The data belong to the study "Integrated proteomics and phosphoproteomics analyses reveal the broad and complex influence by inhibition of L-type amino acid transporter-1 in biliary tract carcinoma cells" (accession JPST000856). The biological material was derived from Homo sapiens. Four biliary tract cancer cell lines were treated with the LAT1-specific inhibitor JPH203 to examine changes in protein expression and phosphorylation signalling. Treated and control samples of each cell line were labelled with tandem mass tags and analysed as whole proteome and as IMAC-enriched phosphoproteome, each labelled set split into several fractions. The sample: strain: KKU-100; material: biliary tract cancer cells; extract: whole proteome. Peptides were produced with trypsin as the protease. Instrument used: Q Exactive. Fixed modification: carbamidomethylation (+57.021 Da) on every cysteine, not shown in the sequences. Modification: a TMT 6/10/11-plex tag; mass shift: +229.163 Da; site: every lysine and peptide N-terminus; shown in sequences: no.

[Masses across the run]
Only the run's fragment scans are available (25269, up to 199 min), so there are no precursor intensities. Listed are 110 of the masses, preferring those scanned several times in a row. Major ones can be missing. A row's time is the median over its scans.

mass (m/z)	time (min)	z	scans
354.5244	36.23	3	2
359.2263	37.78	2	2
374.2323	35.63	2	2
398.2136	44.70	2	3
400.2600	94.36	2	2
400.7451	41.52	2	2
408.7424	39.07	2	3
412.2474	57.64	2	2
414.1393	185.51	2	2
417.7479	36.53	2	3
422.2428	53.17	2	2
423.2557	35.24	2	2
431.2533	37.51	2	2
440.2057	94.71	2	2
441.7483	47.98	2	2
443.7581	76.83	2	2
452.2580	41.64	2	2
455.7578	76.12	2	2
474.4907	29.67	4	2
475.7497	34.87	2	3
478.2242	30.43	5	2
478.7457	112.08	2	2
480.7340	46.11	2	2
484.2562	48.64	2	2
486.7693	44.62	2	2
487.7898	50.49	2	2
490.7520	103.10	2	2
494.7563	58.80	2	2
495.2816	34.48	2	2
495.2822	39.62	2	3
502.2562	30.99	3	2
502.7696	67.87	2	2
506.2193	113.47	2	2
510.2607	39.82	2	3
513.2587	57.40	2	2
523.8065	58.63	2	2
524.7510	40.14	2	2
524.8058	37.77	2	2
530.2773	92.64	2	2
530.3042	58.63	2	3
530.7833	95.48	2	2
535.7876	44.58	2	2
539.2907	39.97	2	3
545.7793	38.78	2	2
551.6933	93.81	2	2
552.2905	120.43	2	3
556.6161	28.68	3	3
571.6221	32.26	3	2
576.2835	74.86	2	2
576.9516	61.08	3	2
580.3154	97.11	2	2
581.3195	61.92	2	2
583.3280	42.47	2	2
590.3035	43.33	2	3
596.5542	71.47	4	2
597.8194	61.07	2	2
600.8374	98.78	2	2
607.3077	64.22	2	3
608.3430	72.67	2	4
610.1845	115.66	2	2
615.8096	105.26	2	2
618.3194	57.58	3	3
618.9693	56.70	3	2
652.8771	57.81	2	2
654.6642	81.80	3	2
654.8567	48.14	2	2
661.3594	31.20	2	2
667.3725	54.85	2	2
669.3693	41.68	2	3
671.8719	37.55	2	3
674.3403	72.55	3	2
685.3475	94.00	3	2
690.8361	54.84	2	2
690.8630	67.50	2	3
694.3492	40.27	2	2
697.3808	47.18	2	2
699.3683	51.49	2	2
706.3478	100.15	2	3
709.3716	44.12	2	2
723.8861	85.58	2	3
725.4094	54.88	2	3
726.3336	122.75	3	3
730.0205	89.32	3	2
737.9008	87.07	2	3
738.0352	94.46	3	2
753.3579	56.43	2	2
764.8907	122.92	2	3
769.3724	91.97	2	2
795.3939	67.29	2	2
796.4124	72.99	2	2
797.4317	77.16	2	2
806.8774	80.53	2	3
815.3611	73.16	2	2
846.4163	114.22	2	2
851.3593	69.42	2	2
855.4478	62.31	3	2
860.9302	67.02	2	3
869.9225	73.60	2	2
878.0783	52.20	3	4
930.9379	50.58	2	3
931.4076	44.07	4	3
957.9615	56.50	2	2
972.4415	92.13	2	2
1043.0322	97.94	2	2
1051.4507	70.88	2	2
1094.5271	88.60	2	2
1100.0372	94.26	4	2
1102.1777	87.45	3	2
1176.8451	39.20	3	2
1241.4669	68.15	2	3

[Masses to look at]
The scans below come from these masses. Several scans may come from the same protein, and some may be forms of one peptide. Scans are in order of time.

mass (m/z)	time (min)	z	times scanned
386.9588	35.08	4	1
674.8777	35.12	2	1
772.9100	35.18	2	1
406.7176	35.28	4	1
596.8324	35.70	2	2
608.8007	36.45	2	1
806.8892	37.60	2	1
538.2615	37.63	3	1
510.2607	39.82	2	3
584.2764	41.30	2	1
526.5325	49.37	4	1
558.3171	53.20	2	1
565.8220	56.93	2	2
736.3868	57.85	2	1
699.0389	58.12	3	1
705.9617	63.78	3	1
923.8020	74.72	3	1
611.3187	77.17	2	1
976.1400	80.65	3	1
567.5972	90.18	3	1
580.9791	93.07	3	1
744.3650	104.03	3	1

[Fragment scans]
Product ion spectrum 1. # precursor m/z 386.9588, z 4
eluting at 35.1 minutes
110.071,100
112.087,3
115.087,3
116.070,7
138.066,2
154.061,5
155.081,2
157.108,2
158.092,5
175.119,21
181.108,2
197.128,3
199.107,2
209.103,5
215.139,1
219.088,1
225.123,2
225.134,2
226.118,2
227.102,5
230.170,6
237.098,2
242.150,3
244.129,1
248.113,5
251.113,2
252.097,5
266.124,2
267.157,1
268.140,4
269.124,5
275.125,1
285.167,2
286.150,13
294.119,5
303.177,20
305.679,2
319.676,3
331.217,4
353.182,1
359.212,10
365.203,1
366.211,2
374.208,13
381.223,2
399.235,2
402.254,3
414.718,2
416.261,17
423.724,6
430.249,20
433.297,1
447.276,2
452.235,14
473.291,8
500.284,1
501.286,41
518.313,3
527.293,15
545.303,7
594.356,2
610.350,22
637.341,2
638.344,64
Leading candidate: EAAHHAGPELQR
Assignment confidence: 99%
From: Isoform 6 of Sodium bicarbonate cotransporter 3 (SLC4A7, Q9Y6M7-6) (or a close relative)
Ion assignments:
110.07 H immonium
112.09 R-NH3 immonium
155.08 int(GP)
157.11 y1-H2O
158.09 y1-NH3
175.12 y1
181.11 int(AH-CO)
199.11 int(PE-CO)
209.10 int(AH)
226.12 int(AGP)
227.10 int(PE)
230.17 whole tag
242.15 int(LQ)
266.12 int(HAG)
275.13 int(HH)
285.17 y2-H2O
286.15 y2-NH3
303.18 y2
319.68 b4++
331.22 a1
359.21 b1
399.24 y3-NH3
402.25 a2
414.72 b6-H2O++
416.26 y3
423.72 b6++
430.25 b2
452.24 b7++
473.29 a3
501.29 b3
527.29 y4-H2O
545.30 y4
610.35 a4
638.34 b4

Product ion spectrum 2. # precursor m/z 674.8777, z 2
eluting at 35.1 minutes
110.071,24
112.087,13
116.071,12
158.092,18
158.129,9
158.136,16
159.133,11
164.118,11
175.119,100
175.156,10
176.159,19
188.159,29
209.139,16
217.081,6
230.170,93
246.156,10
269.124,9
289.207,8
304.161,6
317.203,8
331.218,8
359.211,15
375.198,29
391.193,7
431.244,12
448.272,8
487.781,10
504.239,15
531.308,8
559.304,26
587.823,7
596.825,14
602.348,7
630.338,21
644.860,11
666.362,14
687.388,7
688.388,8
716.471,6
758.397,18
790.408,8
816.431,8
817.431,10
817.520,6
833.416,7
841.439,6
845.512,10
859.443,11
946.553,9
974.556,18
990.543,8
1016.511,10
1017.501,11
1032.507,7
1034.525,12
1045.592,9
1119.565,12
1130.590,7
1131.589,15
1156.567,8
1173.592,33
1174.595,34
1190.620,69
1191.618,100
Leading candidate: EKEEAER
Assignment confidence: 98%
From: Isoform 6 of Sodium bicarbonate cotransporter 3 (SLC4A7, Q9Y6M7-6) (or a close relative)
Ion assignments:
112.09 R-NH3 immonium
158.09 y1-NH3
175.12 y1
230.17 whole tag
304.16 y2
331.22 a1
359.21 b1
375.20 y3
487.78 b4++
504.24 y4
587.82 b6++
666.36 precursor-NH3++
687.39 int(KEEA)
716.47 b2
817.52 a3
845.51 b3
974.56 b4
990.54 y6
1045.59 b5
Apparently also in the isolation window: SNQAQTVSER, 2+, precursor 674.85. Ions: y3 391.19, b2 431.24, b3 559.30, b4 630.34, b5 758.40, y7 790.41, b6 859.44, y9 1032.51, b9 1174.60

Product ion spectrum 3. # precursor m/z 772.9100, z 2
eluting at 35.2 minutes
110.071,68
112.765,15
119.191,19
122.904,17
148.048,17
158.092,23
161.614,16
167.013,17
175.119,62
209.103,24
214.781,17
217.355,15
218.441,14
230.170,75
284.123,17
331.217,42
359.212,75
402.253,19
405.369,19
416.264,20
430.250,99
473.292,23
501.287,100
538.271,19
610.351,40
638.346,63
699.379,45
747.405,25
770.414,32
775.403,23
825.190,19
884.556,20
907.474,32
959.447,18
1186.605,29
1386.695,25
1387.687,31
The same neutral mass as scan 1, in a different charge state and at about the same time. The peaks in common include scan 1's b1, b2, b3, b4, y1 and y3.
Leading candidate: EAAHHAGPELQR
Assignment confidence: 99%
From: Isoform 6 of Sodium bicarbonate cotransporter 3 (SLC4A7, Q9Y6M7-6) (or a close relative)
Ion assignments:
110.07 H immonium
158.09 y1-NH3
175.12 y1
209.10 int(AH)
230.17 whole tag
284.12 int(GPE)
331.22 a1
359.21 b1
402.25 a2
416.26 y3
430.25 b2
473.29 a3
501.29 b3
610.35 a4
638.35 b4
699.38 y6
747.41 a5
770.41 y7
775.40 b5
907.47 y8
1186.61 y11

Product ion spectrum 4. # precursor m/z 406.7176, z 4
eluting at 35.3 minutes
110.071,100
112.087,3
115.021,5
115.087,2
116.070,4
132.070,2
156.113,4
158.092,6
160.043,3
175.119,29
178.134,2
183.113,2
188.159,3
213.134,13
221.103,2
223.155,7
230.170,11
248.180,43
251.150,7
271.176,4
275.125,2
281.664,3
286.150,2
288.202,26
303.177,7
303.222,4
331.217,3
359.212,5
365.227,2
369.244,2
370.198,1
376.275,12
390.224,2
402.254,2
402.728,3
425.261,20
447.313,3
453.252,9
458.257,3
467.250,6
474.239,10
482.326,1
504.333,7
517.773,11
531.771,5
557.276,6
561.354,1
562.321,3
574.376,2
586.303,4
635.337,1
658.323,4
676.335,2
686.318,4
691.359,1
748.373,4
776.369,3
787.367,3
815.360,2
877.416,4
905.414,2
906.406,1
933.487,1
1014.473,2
Leading candidate: not identified

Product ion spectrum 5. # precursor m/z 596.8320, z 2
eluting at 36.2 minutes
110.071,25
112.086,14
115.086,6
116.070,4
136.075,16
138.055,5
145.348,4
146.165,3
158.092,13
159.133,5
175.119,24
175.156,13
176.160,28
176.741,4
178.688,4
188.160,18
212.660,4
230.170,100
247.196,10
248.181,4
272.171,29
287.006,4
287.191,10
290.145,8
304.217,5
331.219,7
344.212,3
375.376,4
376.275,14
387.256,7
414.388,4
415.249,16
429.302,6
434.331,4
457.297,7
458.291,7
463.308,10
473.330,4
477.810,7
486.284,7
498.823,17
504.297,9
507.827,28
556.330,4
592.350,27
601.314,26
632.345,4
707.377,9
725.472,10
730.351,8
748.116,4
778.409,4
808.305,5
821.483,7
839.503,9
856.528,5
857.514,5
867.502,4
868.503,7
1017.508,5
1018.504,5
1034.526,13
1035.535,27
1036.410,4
Leading candidate: GQAN[Deamidated]ESK
Assignment confidence: 99%
From: Integrator complex subunit 1 (INTS1, Q8N201)
Ion assignments:
230.17 whole tag
287.19 b1
376.28 y1
387.26 a2
415.25 b2
458.29 a3
463.31 y2
486.28 b3
592.35 y3
601.31 b4
707.38 y4
730.35 b5
778.41 y5

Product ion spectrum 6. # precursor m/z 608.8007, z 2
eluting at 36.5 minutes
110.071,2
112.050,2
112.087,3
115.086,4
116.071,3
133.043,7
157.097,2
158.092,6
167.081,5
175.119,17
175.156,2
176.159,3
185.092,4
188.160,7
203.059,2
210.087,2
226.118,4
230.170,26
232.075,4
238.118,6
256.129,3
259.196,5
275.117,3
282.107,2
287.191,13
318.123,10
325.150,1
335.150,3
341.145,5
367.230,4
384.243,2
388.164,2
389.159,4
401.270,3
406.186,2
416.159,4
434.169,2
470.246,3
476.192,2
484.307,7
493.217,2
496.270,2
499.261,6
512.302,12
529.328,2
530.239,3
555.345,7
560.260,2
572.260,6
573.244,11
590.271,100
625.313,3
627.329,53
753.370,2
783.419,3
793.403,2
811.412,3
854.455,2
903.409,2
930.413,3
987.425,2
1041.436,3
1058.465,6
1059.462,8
Leading candidate: GPQDPSACR
Assignment confidence: 99%
From: Pseudouridylate synthase 1 homolog (PUS1, Q9Y606)
Ion assignments:
112.09 R-NH3 immonium
133.04 C(cam) immonium
157.10 int(PS-CO)
158.09 y1-NH3
167.08 int(PS-H2O)
175.12 y1
185.09 int(PS)
226.12 int(PQ)
230.17 whole tag
232.08 int(AC)
238.12 int(PSA-H2O)
256.13 int(PSA)
259.20 a1
287.19 b1
318.12 y2-NH3
335.15 y2
341.15 int(PQD)
384.24 b2
389.16 y3-NH3
406.19 y3
416.16 int(PSAC)
476.19 y4-NH3
484.31 a3
493.22 y4
512.30 b3
572.26 y5-H2O
573.24 y5-NH3
590.27 y5
627.33 b4
783.42 a6
793.40 b6-H2O
811.41 b6
930.41 y8

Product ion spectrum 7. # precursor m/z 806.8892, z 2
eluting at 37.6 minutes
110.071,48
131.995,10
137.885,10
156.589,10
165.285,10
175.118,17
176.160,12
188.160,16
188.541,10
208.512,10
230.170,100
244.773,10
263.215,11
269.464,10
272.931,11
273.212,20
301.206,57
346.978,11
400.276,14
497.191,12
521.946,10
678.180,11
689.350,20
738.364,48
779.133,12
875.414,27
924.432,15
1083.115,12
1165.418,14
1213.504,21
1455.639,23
Leading candidate: AVCEADQSHGGPR
Assignment confidence: 90%
From: TRAF-type zinc finger domain-containing protein 1 (TRAFD1, O14545)
Ion assignments:
110.07 H immonium
175.12 y1
230.17 whole tag
273.21 a1
301.21 b1
400.28 b2
689.35 b4
738.36 y7
875.41 b6
924.43 y9
1213.50 y11

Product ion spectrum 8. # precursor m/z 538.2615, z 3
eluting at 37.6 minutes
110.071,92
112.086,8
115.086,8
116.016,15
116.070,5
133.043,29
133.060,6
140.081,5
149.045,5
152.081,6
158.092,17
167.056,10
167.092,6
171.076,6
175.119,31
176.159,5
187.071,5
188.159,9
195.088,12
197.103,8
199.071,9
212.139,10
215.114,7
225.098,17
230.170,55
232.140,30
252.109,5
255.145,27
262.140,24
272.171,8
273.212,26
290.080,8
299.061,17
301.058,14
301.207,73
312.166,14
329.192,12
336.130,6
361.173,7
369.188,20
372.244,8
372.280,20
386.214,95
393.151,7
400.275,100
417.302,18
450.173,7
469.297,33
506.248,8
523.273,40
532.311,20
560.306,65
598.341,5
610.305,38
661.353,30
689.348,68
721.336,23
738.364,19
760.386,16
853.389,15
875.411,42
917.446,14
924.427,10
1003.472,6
The same neutral mass as scan 7, at another charge and at about the same time. Shared peaks include that scan's b1, b2, b4, b6, y1, y7 and y9.
Leading candidate: AVCEADQSHGGPR
Assignment confidence: 99%
From: TRAF-type zinc finger domain-containing protein 1 (TRAFD1, O14545)
Ion assignments:
110.07 H immonium
112.09 R-NH3 immonium
133.04 C(cam) immonium
158.09 y1-NH3
167.09 int(HG-CO)
175.12 y1
187.07 int(AD)
195.09 int(HG)
197.10 int(SH-CO)
225.10 int(SH)
230.17 whole tag
252.11 int(HGG)
255.15 y2-NH3
262.14 y5++
272.17 y2
273.21 a1
290.08 int(CE)
301.21 b1
312.17 y3-NH3
329.19 y3
361.17 y7-NH3++
369.19 y4-NH3
372.28 a2
386.21 y4
400.28 b2
506.25 y5-NH3
523.27 y5
532.31 a3
560.31 b3
610.31 y6
661.35 a4
689.35 b4
721.34 y7-NH3
738.36 y7
760.39 b5
853.39 y8
875.41 b6
924.43 y9
1003.47 b7

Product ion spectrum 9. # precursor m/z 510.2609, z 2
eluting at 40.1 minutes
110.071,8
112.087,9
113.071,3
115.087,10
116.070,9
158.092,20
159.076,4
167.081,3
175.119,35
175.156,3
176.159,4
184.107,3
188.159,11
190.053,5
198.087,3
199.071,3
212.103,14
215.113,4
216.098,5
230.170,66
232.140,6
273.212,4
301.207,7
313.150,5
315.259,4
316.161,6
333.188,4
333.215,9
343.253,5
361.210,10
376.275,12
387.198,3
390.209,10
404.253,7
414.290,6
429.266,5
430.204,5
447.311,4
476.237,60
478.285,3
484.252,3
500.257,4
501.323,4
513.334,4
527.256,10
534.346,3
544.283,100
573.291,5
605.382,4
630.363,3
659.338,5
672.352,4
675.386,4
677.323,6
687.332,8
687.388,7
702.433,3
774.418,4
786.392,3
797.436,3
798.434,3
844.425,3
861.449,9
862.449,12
Leading candidate: MDPNTGR
Assignment confidence: 99%
From: Isoform 3 of Heterogeneous nuclear ribonucleoprotein A/B (HNRNPAB, Q99729-3) (or a close relative)
Ion assignments:
112.09 R-NH3 immonium
158.09 y1-NH3
159.08 int(TG)
175.12 y1
184.11 int(PN-CO)
198.09 int(NT-H2O)
212.10 int(PN)
215.11 y2-NH3
216.10 int(NT)
230.17 whole tag
232.14 y2
313.15 int(PNT)
316.16 y3-NH3
333.19 y3
333.22 a1
361.21 b1
430.20 y4-NH3
476.24 b2
527.26 y5-NH3
544.28 y5
573.29 b3
659.34 a4
687.33 b4

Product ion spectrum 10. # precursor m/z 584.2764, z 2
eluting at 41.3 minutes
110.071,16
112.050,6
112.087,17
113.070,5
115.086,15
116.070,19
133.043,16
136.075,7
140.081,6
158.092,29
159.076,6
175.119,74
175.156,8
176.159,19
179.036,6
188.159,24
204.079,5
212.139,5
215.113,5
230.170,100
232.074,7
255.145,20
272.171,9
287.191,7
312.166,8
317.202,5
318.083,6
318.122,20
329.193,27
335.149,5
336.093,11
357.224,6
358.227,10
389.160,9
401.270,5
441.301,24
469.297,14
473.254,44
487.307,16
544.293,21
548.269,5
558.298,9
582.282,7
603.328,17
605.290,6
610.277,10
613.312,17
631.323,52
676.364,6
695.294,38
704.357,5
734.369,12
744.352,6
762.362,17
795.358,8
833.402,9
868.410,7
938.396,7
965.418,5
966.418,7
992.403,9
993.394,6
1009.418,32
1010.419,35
Leading candidate: GADASMACR
Assignment confidence: 99%
From: Integrator complex subunit 1 (INTS1, Q8N201)
Ion assignments:
112.09 R-NH3 immonium
133.04 C(cam) immonium
158.09 y1-NH3
175.12 y1
230.17 whole tag
287.19 b1
318.12 y2-NH3
335.15 y2
358.23 b2
389.16 y3-NH3
473.25 b3
544.29 b4
603.33 a5
613.31 b5-H2O
631.32 b5
695.29 y6
734.37 a6
744.35 b6-H2O
762.36 b6
833.40 b7

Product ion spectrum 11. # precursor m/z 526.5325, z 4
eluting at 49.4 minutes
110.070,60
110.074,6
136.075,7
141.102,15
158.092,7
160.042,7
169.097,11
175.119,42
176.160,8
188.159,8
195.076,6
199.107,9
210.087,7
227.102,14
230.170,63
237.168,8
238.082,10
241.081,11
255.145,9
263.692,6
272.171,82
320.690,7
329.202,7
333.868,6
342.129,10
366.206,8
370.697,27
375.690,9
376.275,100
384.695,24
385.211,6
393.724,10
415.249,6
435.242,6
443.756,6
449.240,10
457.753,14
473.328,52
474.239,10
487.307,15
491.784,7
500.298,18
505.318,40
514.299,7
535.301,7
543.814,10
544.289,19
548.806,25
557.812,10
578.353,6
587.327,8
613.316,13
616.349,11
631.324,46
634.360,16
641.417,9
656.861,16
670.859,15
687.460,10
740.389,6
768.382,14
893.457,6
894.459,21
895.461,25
Leading candidate: RRDEQLSPEEEEK
Assignment confidence: 99%
From: Fos-related antigen 2 (FOSL2, P15408)
Ion assignments:
230.17 whole tag
320.69 b3-NH3++
329.20 b3++
376.28 y1
385.21 b4-NH3++
393.72 b4++
449.24 b5-NH3++
457.75 b5++
487.31 y2-H2O
505.32 y2
514.30 b6++
548.81 b7-H2O++
557.81 b7++
616.35 y3-H2O
634.36 y3
670.86 b9++

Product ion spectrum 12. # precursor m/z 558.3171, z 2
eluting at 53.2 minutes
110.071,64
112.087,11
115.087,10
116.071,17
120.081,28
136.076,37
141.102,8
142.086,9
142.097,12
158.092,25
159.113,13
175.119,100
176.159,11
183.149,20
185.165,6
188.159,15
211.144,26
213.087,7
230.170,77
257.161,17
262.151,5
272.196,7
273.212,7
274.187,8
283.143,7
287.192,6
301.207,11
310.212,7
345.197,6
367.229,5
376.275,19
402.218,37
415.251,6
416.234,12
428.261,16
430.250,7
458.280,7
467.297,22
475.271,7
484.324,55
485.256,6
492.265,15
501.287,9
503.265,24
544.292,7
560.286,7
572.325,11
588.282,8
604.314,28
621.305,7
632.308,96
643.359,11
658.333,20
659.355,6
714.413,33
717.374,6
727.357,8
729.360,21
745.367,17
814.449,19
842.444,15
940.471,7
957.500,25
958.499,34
Leading candidate: GDTEPLVR
Assignment confidence: 99%
From: Midasin (MDN1, Q9NU22)
Ion assignments:
112.09 R-NH3 immonium
158.09 y1-NH3
175.12 y1
230.17 whole tag
257.16 y2-NH3
274.19 y2
287.19 b1
310.21 int(PLV)
402.22 b2
467.30 y4-NH3
475.27 a3
484.32 y4
485.26 b3-H2O
503.27 b3
604.31 a4
632.31 b4
714.41 y6
729.36 b5
814.45 a6
842.44 b6

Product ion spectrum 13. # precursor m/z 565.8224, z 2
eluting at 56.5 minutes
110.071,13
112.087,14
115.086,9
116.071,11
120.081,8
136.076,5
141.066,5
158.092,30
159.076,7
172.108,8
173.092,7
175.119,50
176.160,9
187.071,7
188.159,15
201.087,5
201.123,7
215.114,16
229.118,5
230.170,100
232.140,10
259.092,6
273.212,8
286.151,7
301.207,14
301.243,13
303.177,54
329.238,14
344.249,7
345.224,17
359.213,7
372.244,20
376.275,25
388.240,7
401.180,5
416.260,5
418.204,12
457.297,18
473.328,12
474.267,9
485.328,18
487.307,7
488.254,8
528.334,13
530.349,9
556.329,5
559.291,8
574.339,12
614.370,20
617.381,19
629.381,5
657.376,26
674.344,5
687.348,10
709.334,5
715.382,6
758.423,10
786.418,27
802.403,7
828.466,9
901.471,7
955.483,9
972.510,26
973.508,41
Leading candidate: VQAEELGR
Assignment confidence: 99%
From: Inositol hexakisphosphate and diphosphoinositol-pentakisphosphate kinase 2 (PPIP5K2, O43314) (or a close relative)
Ion assignments:
112.09 R-NH3 immonium
158.09 y1-NH3
175.12 y1
215.11 y2-NH3
230.17 whole tag
232.14 y2
301.24 a1
329.24 b1
345.22 y3
457.30 b2
474.27 y4
528.33 b3
629.38 a4
657.38 b4
674.34 y6
758.42 a5
786.42 b5
802.40 y7

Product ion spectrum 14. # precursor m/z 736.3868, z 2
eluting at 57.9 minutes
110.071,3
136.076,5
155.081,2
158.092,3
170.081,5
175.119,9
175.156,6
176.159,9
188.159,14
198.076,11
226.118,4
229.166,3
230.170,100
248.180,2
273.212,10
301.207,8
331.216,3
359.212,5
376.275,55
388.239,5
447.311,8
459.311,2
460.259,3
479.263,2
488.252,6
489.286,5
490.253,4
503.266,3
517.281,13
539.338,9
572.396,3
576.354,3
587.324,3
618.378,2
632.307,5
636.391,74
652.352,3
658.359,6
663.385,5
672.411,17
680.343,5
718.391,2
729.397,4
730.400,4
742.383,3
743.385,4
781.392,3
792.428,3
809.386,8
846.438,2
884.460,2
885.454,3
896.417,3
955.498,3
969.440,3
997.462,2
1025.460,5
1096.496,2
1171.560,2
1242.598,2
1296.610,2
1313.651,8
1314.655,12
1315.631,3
Leading candidate: ASEYESEAK
Assignment confidence: 99%
From: HAUS augmin-like complex subunit 1 (HAUS1, Q96CS2)
Ion assignments:
136.08 Y immonium
230.17 whole tag
273.21 a1
301.21 b1
376.28 y1
388.24 b2
447.31 y2
489.29 a3
517.28 b3
576.35 y3
652.35 a4
663.39 y4
680.34 b4
781.39 a5
792.43 y5
809.39 b5
896.42 b6
955.50 y6
997.46 a7
1025.46 b7
1096.50 b8
1171.56 y8

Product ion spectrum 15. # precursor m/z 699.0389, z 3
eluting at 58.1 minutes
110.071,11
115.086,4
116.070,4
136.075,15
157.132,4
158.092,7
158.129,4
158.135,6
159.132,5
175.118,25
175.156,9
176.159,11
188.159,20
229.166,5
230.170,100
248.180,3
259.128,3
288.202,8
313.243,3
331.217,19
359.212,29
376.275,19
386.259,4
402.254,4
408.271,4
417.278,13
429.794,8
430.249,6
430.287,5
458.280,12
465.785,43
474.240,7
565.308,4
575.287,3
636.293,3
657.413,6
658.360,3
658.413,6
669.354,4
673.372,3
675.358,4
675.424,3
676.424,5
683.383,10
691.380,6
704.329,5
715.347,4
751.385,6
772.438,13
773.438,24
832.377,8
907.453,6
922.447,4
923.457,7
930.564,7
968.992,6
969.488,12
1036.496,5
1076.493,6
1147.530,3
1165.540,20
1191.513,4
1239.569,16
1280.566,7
Leading candidate: EVKN[Deamidated]EESEKEDA
Assignment confidence: 99%
From: Large ribosomal subunit protein uL1m (MRPL1, Q9BYD6)
Ion assignments:
230.17 whole tag
331.22 a1
359.21 b1
408.27 b3++
430.29 a2
458.28 b2
465.79 b4++
673.37 y4-H2O
691.38 y4
907.45 y6
930.56 b4
1036.50 y7
1147.53 y8-H2O
1165.54 y8
1280.57 y9

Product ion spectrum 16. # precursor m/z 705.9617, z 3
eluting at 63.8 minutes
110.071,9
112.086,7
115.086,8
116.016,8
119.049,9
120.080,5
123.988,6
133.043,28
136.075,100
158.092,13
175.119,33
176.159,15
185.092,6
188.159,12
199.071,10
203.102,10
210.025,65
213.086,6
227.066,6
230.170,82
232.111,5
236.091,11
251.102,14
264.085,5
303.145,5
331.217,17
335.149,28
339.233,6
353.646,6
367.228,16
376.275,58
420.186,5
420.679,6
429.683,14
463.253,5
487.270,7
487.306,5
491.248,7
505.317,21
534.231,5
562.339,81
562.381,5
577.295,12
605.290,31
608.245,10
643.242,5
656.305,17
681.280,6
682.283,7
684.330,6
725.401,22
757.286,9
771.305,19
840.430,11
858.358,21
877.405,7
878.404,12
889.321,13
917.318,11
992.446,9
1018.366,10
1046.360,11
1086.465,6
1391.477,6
Leading candidate: HCESDLDCVYGTDCR
Assignment confidence: 99%
From: Divergent protein kinase domain 1A (DIPK1A, Q5T7M9)
Ion assignments:
110.07 H immonium
112.09 R-NH3 immonium
133.04 C(cam) immonium
136.08 Y immonium
158.09 y1-NH3
175.12 y1
230.17 whole tag
335.15 y2
339.23 a1
367.23 b1
420.68 b5-H2O++
429.68 b5++
608.25 y5
656.31 b3
771.31 y6
858.36 b5
1086.47 b7

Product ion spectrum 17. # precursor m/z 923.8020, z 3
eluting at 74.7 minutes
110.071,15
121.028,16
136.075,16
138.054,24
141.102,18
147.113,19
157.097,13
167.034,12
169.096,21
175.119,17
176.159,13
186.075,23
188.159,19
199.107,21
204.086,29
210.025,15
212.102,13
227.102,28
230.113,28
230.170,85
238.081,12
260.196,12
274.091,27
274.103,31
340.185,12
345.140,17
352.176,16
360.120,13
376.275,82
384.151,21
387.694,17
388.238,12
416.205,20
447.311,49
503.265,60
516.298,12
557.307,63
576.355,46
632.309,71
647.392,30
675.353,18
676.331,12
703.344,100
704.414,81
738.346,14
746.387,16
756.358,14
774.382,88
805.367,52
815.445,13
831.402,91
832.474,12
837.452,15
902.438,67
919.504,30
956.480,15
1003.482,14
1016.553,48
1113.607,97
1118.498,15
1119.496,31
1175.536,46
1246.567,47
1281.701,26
Leading candidate: GTDEAAGATGDAIEPAPPSQGAEAK
Assignment confidence: 99%
From: MARCKS-related protein (MARCKSL1, P49006)
Ion assignments:
141.10 int(PA-CO)
169.10 int(PA)
199.11 int(EP-CO)
212.10 int(GAT-H2O)
227.10 int(EP)
230.11 int(GAT)
230.17 whole tag
274.10 int(TGD)
340.19 int(IEP)
345.14 int(ATGD)
376.28 y1
388.24 b2
447.31 y2
503.27 b3
557.31 y9++
576.36 y3
632.31 b4
647.39 y4
675.35 a5
703.34 b5
704.41 y5
746.39 a6
774.38 b6
815.45 y6-NH3
831.40 b7
832.47 y6
902.44 b8
919.50 y7
1003.48 b9
1016.55 y8
1113.61 y9
1175.54 b11
1246.57 b12
1281.70 y11

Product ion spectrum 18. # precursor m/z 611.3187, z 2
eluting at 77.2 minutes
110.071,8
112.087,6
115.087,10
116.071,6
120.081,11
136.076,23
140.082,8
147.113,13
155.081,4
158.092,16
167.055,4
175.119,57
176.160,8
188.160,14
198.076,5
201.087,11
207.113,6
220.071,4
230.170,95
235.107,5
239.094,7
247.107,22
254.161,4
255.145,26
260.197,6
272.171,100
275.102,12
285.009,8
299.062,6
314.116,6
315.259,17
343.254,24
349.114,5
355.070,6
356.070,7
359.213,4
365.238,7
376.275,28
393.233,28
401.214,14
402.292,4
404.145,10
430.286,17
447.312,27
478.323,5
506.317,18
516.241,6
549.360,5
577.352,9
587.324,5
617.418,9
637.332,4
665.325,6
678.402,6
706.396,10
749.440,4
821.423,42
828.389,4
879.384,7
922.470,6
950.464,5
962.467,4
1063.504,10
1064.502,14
Leading candidate: ISFEDEPR
Assignment confidence: 99%
From: Isoform 6 of Sodium bicarbonate cotransporter 3 (SLC4A7, Q9Y6M7-6) (or a close relative)
Ion assignments:
112.09 R-NH3 immonium
120.08 F immonium
158.09 y1-NH3
175.12 y1
207.11 int(SF-CO)
230.17 whole tag
235.11 int(SF)
254.16 y2-H2O
255.15 y2-NH3
272.17 y2
315.26 a1
343.25 b1
401.21 y3
402.29 a2
430.29 b2
516.24 y4
549.36 a3
577.35 b3
678.40 a4
706.40 b4
821.42 b5
879.38 y7
922.47 a6
950.46 b6

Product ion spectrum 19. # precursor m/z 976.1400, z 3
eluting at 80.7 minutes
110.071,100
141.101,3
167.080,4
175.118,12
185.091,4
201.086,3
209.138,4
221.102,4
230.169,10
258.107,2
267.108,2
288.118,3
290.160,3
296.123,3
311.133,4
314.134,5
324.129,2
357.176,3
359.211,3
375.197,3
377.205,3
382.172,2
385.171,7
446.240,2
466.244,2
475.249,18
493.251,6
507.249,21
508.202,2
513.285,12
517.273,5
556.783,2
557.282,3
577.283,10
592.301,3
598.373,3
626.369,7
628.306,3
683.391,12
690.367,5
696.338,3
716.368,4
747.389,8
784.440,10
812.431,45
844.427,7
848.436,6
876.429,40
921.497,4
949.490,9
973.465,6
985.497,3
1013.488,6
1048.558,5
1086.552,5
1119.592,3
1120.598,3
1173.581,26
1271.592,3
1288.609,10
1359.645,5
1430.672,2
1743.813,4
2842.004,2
Leading candidate: M[Oxidation]AEIGEHVAPSEAAN[Deamidated]SLEQAQAAAER
Assignment confidence: 99%
From: Multifunctional protein CAD (CAD, P27708)
Ion assignments:
110.07 H immonium
167.08 int(PS-H2O)
175.12 y1
185.09 int(PS)
201.09 int(AE)
230.17 whole tag
258.11 int(EQ)
267.11 int(EH)
288.12 int(SEA)
296.12 int(PSE-H2O)
314.13 int(PSE)
324.13 int(GEH)
375.20 y3
377.21 b1
385.17 int(APSE)
446.24 y4
507.25 b7++
513.29 b3-CH4SO
517.27 y5
556.78 b8++
557.28 b8++ isotope
577.28 b3
592.30 b9++
626.37 b4-CH4SO
628.31 y6-NH3
683.39 b5-CH4SO
690.37 b4
716.37 y7
747.39 b5
812.43 b6-CH4SO
844.43 y8
848.44 a6
876.43 b6
949.49 b7-CH4SO
973.47 y9
985.50 a7
1013.49 b7
1048.56 b8-CH4SO
1086.55 y10
1119.59 b9-CH4SO
1120.60 b9-CH4SO isotope
1173.58 y11
1271.59 y12-NH3
1288.61 y12
1359.65 y13
1430.67 y14
1743.81 y17

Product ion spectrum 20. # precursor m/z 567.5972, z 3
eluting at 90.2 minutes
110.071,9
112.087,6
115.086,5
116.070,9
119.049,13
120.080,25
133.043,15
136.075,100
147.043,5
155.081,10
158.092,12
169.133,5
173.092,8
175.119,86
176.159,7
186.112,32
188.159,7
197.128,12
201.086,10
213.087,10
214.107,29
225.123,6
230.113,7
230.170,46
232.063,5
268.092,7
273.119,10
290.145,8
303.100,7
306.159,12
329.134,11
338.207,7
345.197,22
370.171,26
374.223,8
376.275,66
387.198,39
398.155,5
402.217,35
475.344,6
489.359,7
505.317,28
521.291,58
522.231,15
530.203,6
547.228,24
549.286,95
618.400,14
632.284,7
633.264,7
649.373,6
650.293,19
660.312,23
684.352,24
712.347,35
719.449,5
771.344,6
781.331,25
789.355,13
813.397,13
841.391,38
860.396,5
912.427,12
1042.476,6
Leading candidate: DGFYEAELCPDR
Assignment confidence: 99%
From: Transcription factor p65 (RELA, Q04206)
Ion assignments:
112.09 R-NH3 immonium
120.08 F immonium
133.04 C(cam) immonium
136.08 Y immonium
158.09 y1-NH3
173.09 int(EA-CO)
175.12 y1
201.09 int(EA)
213.09 int(PD)
230.17 whole tag
273.12 y2-NH3
290.15 y2
345.20 b1
370.17 y3-NH3
374.22 a2
387.20 y3
402.22 b2
521.29 a3
530.20 y4-NH3
547.23 y4
549.29 b3
650.29 y10++
660.31 y5
684.35 a4
712.35 b4
771.34 y6-H2O
789.36 y6
813.40 a5
841.39 b5
860.40 y7
912.43 b6

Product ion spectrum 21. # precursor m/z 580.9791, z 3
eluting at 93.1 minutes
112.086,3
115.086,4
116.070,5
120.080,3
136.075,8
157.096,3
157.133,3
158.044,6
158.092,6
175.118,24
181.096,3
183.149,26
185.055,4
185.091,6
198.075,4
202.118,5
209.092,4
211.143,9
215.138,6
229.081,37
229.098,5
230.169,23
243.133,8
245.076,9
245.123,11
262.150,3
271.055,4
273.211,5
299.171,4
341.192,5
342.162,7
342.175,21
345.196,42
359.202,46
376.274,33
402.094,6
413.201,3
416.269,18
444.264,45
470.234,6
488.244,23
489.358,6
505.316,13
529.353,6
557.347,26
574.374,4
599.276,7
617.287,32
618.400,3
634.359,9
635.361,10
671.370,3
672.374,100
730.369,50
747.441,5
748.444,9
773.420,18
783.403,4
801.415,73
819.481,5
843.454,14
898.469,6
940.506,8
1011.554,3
Leading candidate: DVIDEPIIEEPSR
Assignment confidence: 99%
From: Double-strand-break repair protein rad21 homolog (RAD21, O60216)
Ion assignments:
112.09 R-NH3 immonium
157.10 int(PS-CO)
158.09 y1-NH3
175.12 y1
183.15 int(PI-CO)
185.09 int(PS)
211.14 int(PI)
215.14 int(IE-CO)
230.17 whole tag
243.13 int(IE)
245.08 int(DE)
245.12 y2-NH3
262.15 y2
341.19 y3-H2O
342.18 y3-NH3
345.20 b1
359.20 y3
416.27 a2
444.26 b2
470.23 y4-H2O
488.24 y4
529.35 a3
557.35 b3
599.28 y5-H2O
617.29 y5
672.37 b4
730.37 y6
773.42 a5
783.40 b5-H2O
801.42 b5
843.45 y7
898.47 b6
940.51 y8
1011.55 b7

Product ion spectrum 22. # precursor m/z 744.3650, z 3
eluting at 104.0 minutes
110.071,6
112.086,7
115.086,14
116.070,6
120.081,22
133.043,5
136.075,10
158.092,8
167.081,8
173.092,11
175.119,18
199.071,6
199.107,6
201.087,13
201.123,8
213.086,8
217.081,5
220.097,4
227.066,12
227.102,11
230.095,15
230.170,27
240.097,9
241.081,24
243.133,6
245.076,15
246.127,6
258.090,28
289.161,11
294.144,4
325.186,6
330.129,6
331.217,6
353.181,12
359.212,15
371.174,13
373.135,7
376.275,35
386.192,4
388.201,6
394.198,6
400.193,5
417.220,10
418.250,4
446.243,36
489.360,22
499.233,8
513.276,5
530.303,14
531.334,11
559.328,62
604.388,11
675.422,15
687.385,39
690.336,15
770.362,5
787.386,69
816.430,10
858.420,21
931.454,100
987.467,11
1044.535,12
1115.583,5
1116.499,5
Leading candidate: ESIQEDLAEEAPCLQGGR
Assignment confidence: 99%
From: Phosphatidylinositol 3,4,5-trisphosphate 5-phosphatase 2 (INPPL1, O15357)
Ion assignments:
112.09 R-NH3 immonium
133.04 C(cam) immonium
158.09 y1-NH3
173.09 int(AE-CO)
175.12 y1
201.09 int(AE)
201.12 int(SI)
217.08 int(ED-CO)
227.07 int(ED-H2O)
230.10 int(PC-CO)
230.17 whole tag
245.08 int(ED)
258.09 int(PC)
289.16 y3
330.13 int(AEE)
331.22 a1
359.21 b1
371.17 int(PCL)
373.14 int(QED)
394.20 y7++
400.19 y4-NH3
417.22 y4
418.25 a2
446.24 b2
499.23 int(PCLQ)
513.28 y5-NH3
530.30 y5
531.33 a3
559.33 b3
687.39 b4
690.34 y6
770.36 y7-NH3
787.39 y7
816.43 b5
858.42 y8
931.45 b6
987.47 y9
1044.54 b7
1115.58 b8
1116.50 y10

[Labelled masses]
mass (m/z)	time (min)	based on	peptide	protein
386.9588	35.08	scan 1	EAAHHAGPELQR	SLC4A7 (or a close relative)
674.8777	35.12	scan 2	EKEEAER	SLC4A7 (or a close relative)
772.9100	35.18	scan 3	EAAHHAGPELQR	SLC4A7 (or a close relative)
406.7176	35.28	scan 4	unassigned	-
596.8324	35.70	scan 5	GQAN[Deamidated]ESK	INTS1
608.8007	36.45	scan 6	GPQDPSACR	PUS1
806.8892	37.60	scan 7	AVCEADQSHGGPR	TRAFD1
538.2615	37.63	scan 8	AVCEADQSHGGPR	TRAFD1
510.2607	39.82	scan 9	MDPNTGR	HNRNPAB (or a close relative)
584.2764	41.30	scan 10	GADASMACR	INTS1
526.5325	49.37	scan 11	RRDEQLSPEEEEK	FOSL2
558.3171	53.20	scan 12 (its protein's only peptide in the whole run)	GDTEPLVR	MDN1 (rests on one peptide)
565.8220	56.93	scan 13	VQAEELGR	PPIP5K2 (or a close relative)
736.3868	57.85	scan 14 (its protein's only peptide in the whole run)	ASEYESEAK	HAUS1 (rests on one peptide)
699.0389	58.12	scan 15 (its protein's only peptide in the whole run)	EVKN[Deamidated]EESEKEDA	MRPL1 (rests on one peptide)
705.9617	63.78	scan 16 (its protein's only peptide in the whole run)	HCESDLDCVYGTDCR	DIPK1A (rests on one peptide)
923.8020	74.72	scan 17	GTDEAAGATGDAIEPAPPSQGAEAK	MARCKSL1
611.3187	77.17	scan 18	ISFEDEPR	SLC4A7 (or a close relative)
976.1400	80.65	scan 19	M[Oxidation]AEIGEHVAPSEAAN[Deamidated]SLEQAQAAAER	CAD
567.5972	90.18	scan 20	DGFYEAELCPDR	RELA
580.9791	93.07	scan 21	DVIDEPIIEEPSR	RAD21
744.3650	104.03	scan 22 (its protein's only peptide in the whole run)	ESIQEDLAEEAPCLQGGR	INPPL1 (rests on one peptide)

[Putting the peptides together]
- Scans 1, 2, 3 and 18: 3 peptides of Isoform 6 of Sodium bicarbonate cotransporter 3 (SLC4A7, Q9Y6M7-6). These scans cover residues 447-458, 1034-1040 and 1114-1121 of its 1131 residues. Each could also come from a close relative.
- Scans 5 and 10: 2 peptides of Integrator complex subunit 1 (INTS1, Q8N201). These scans cover residues 34-40 and 1859-1867 of its 2190 residues.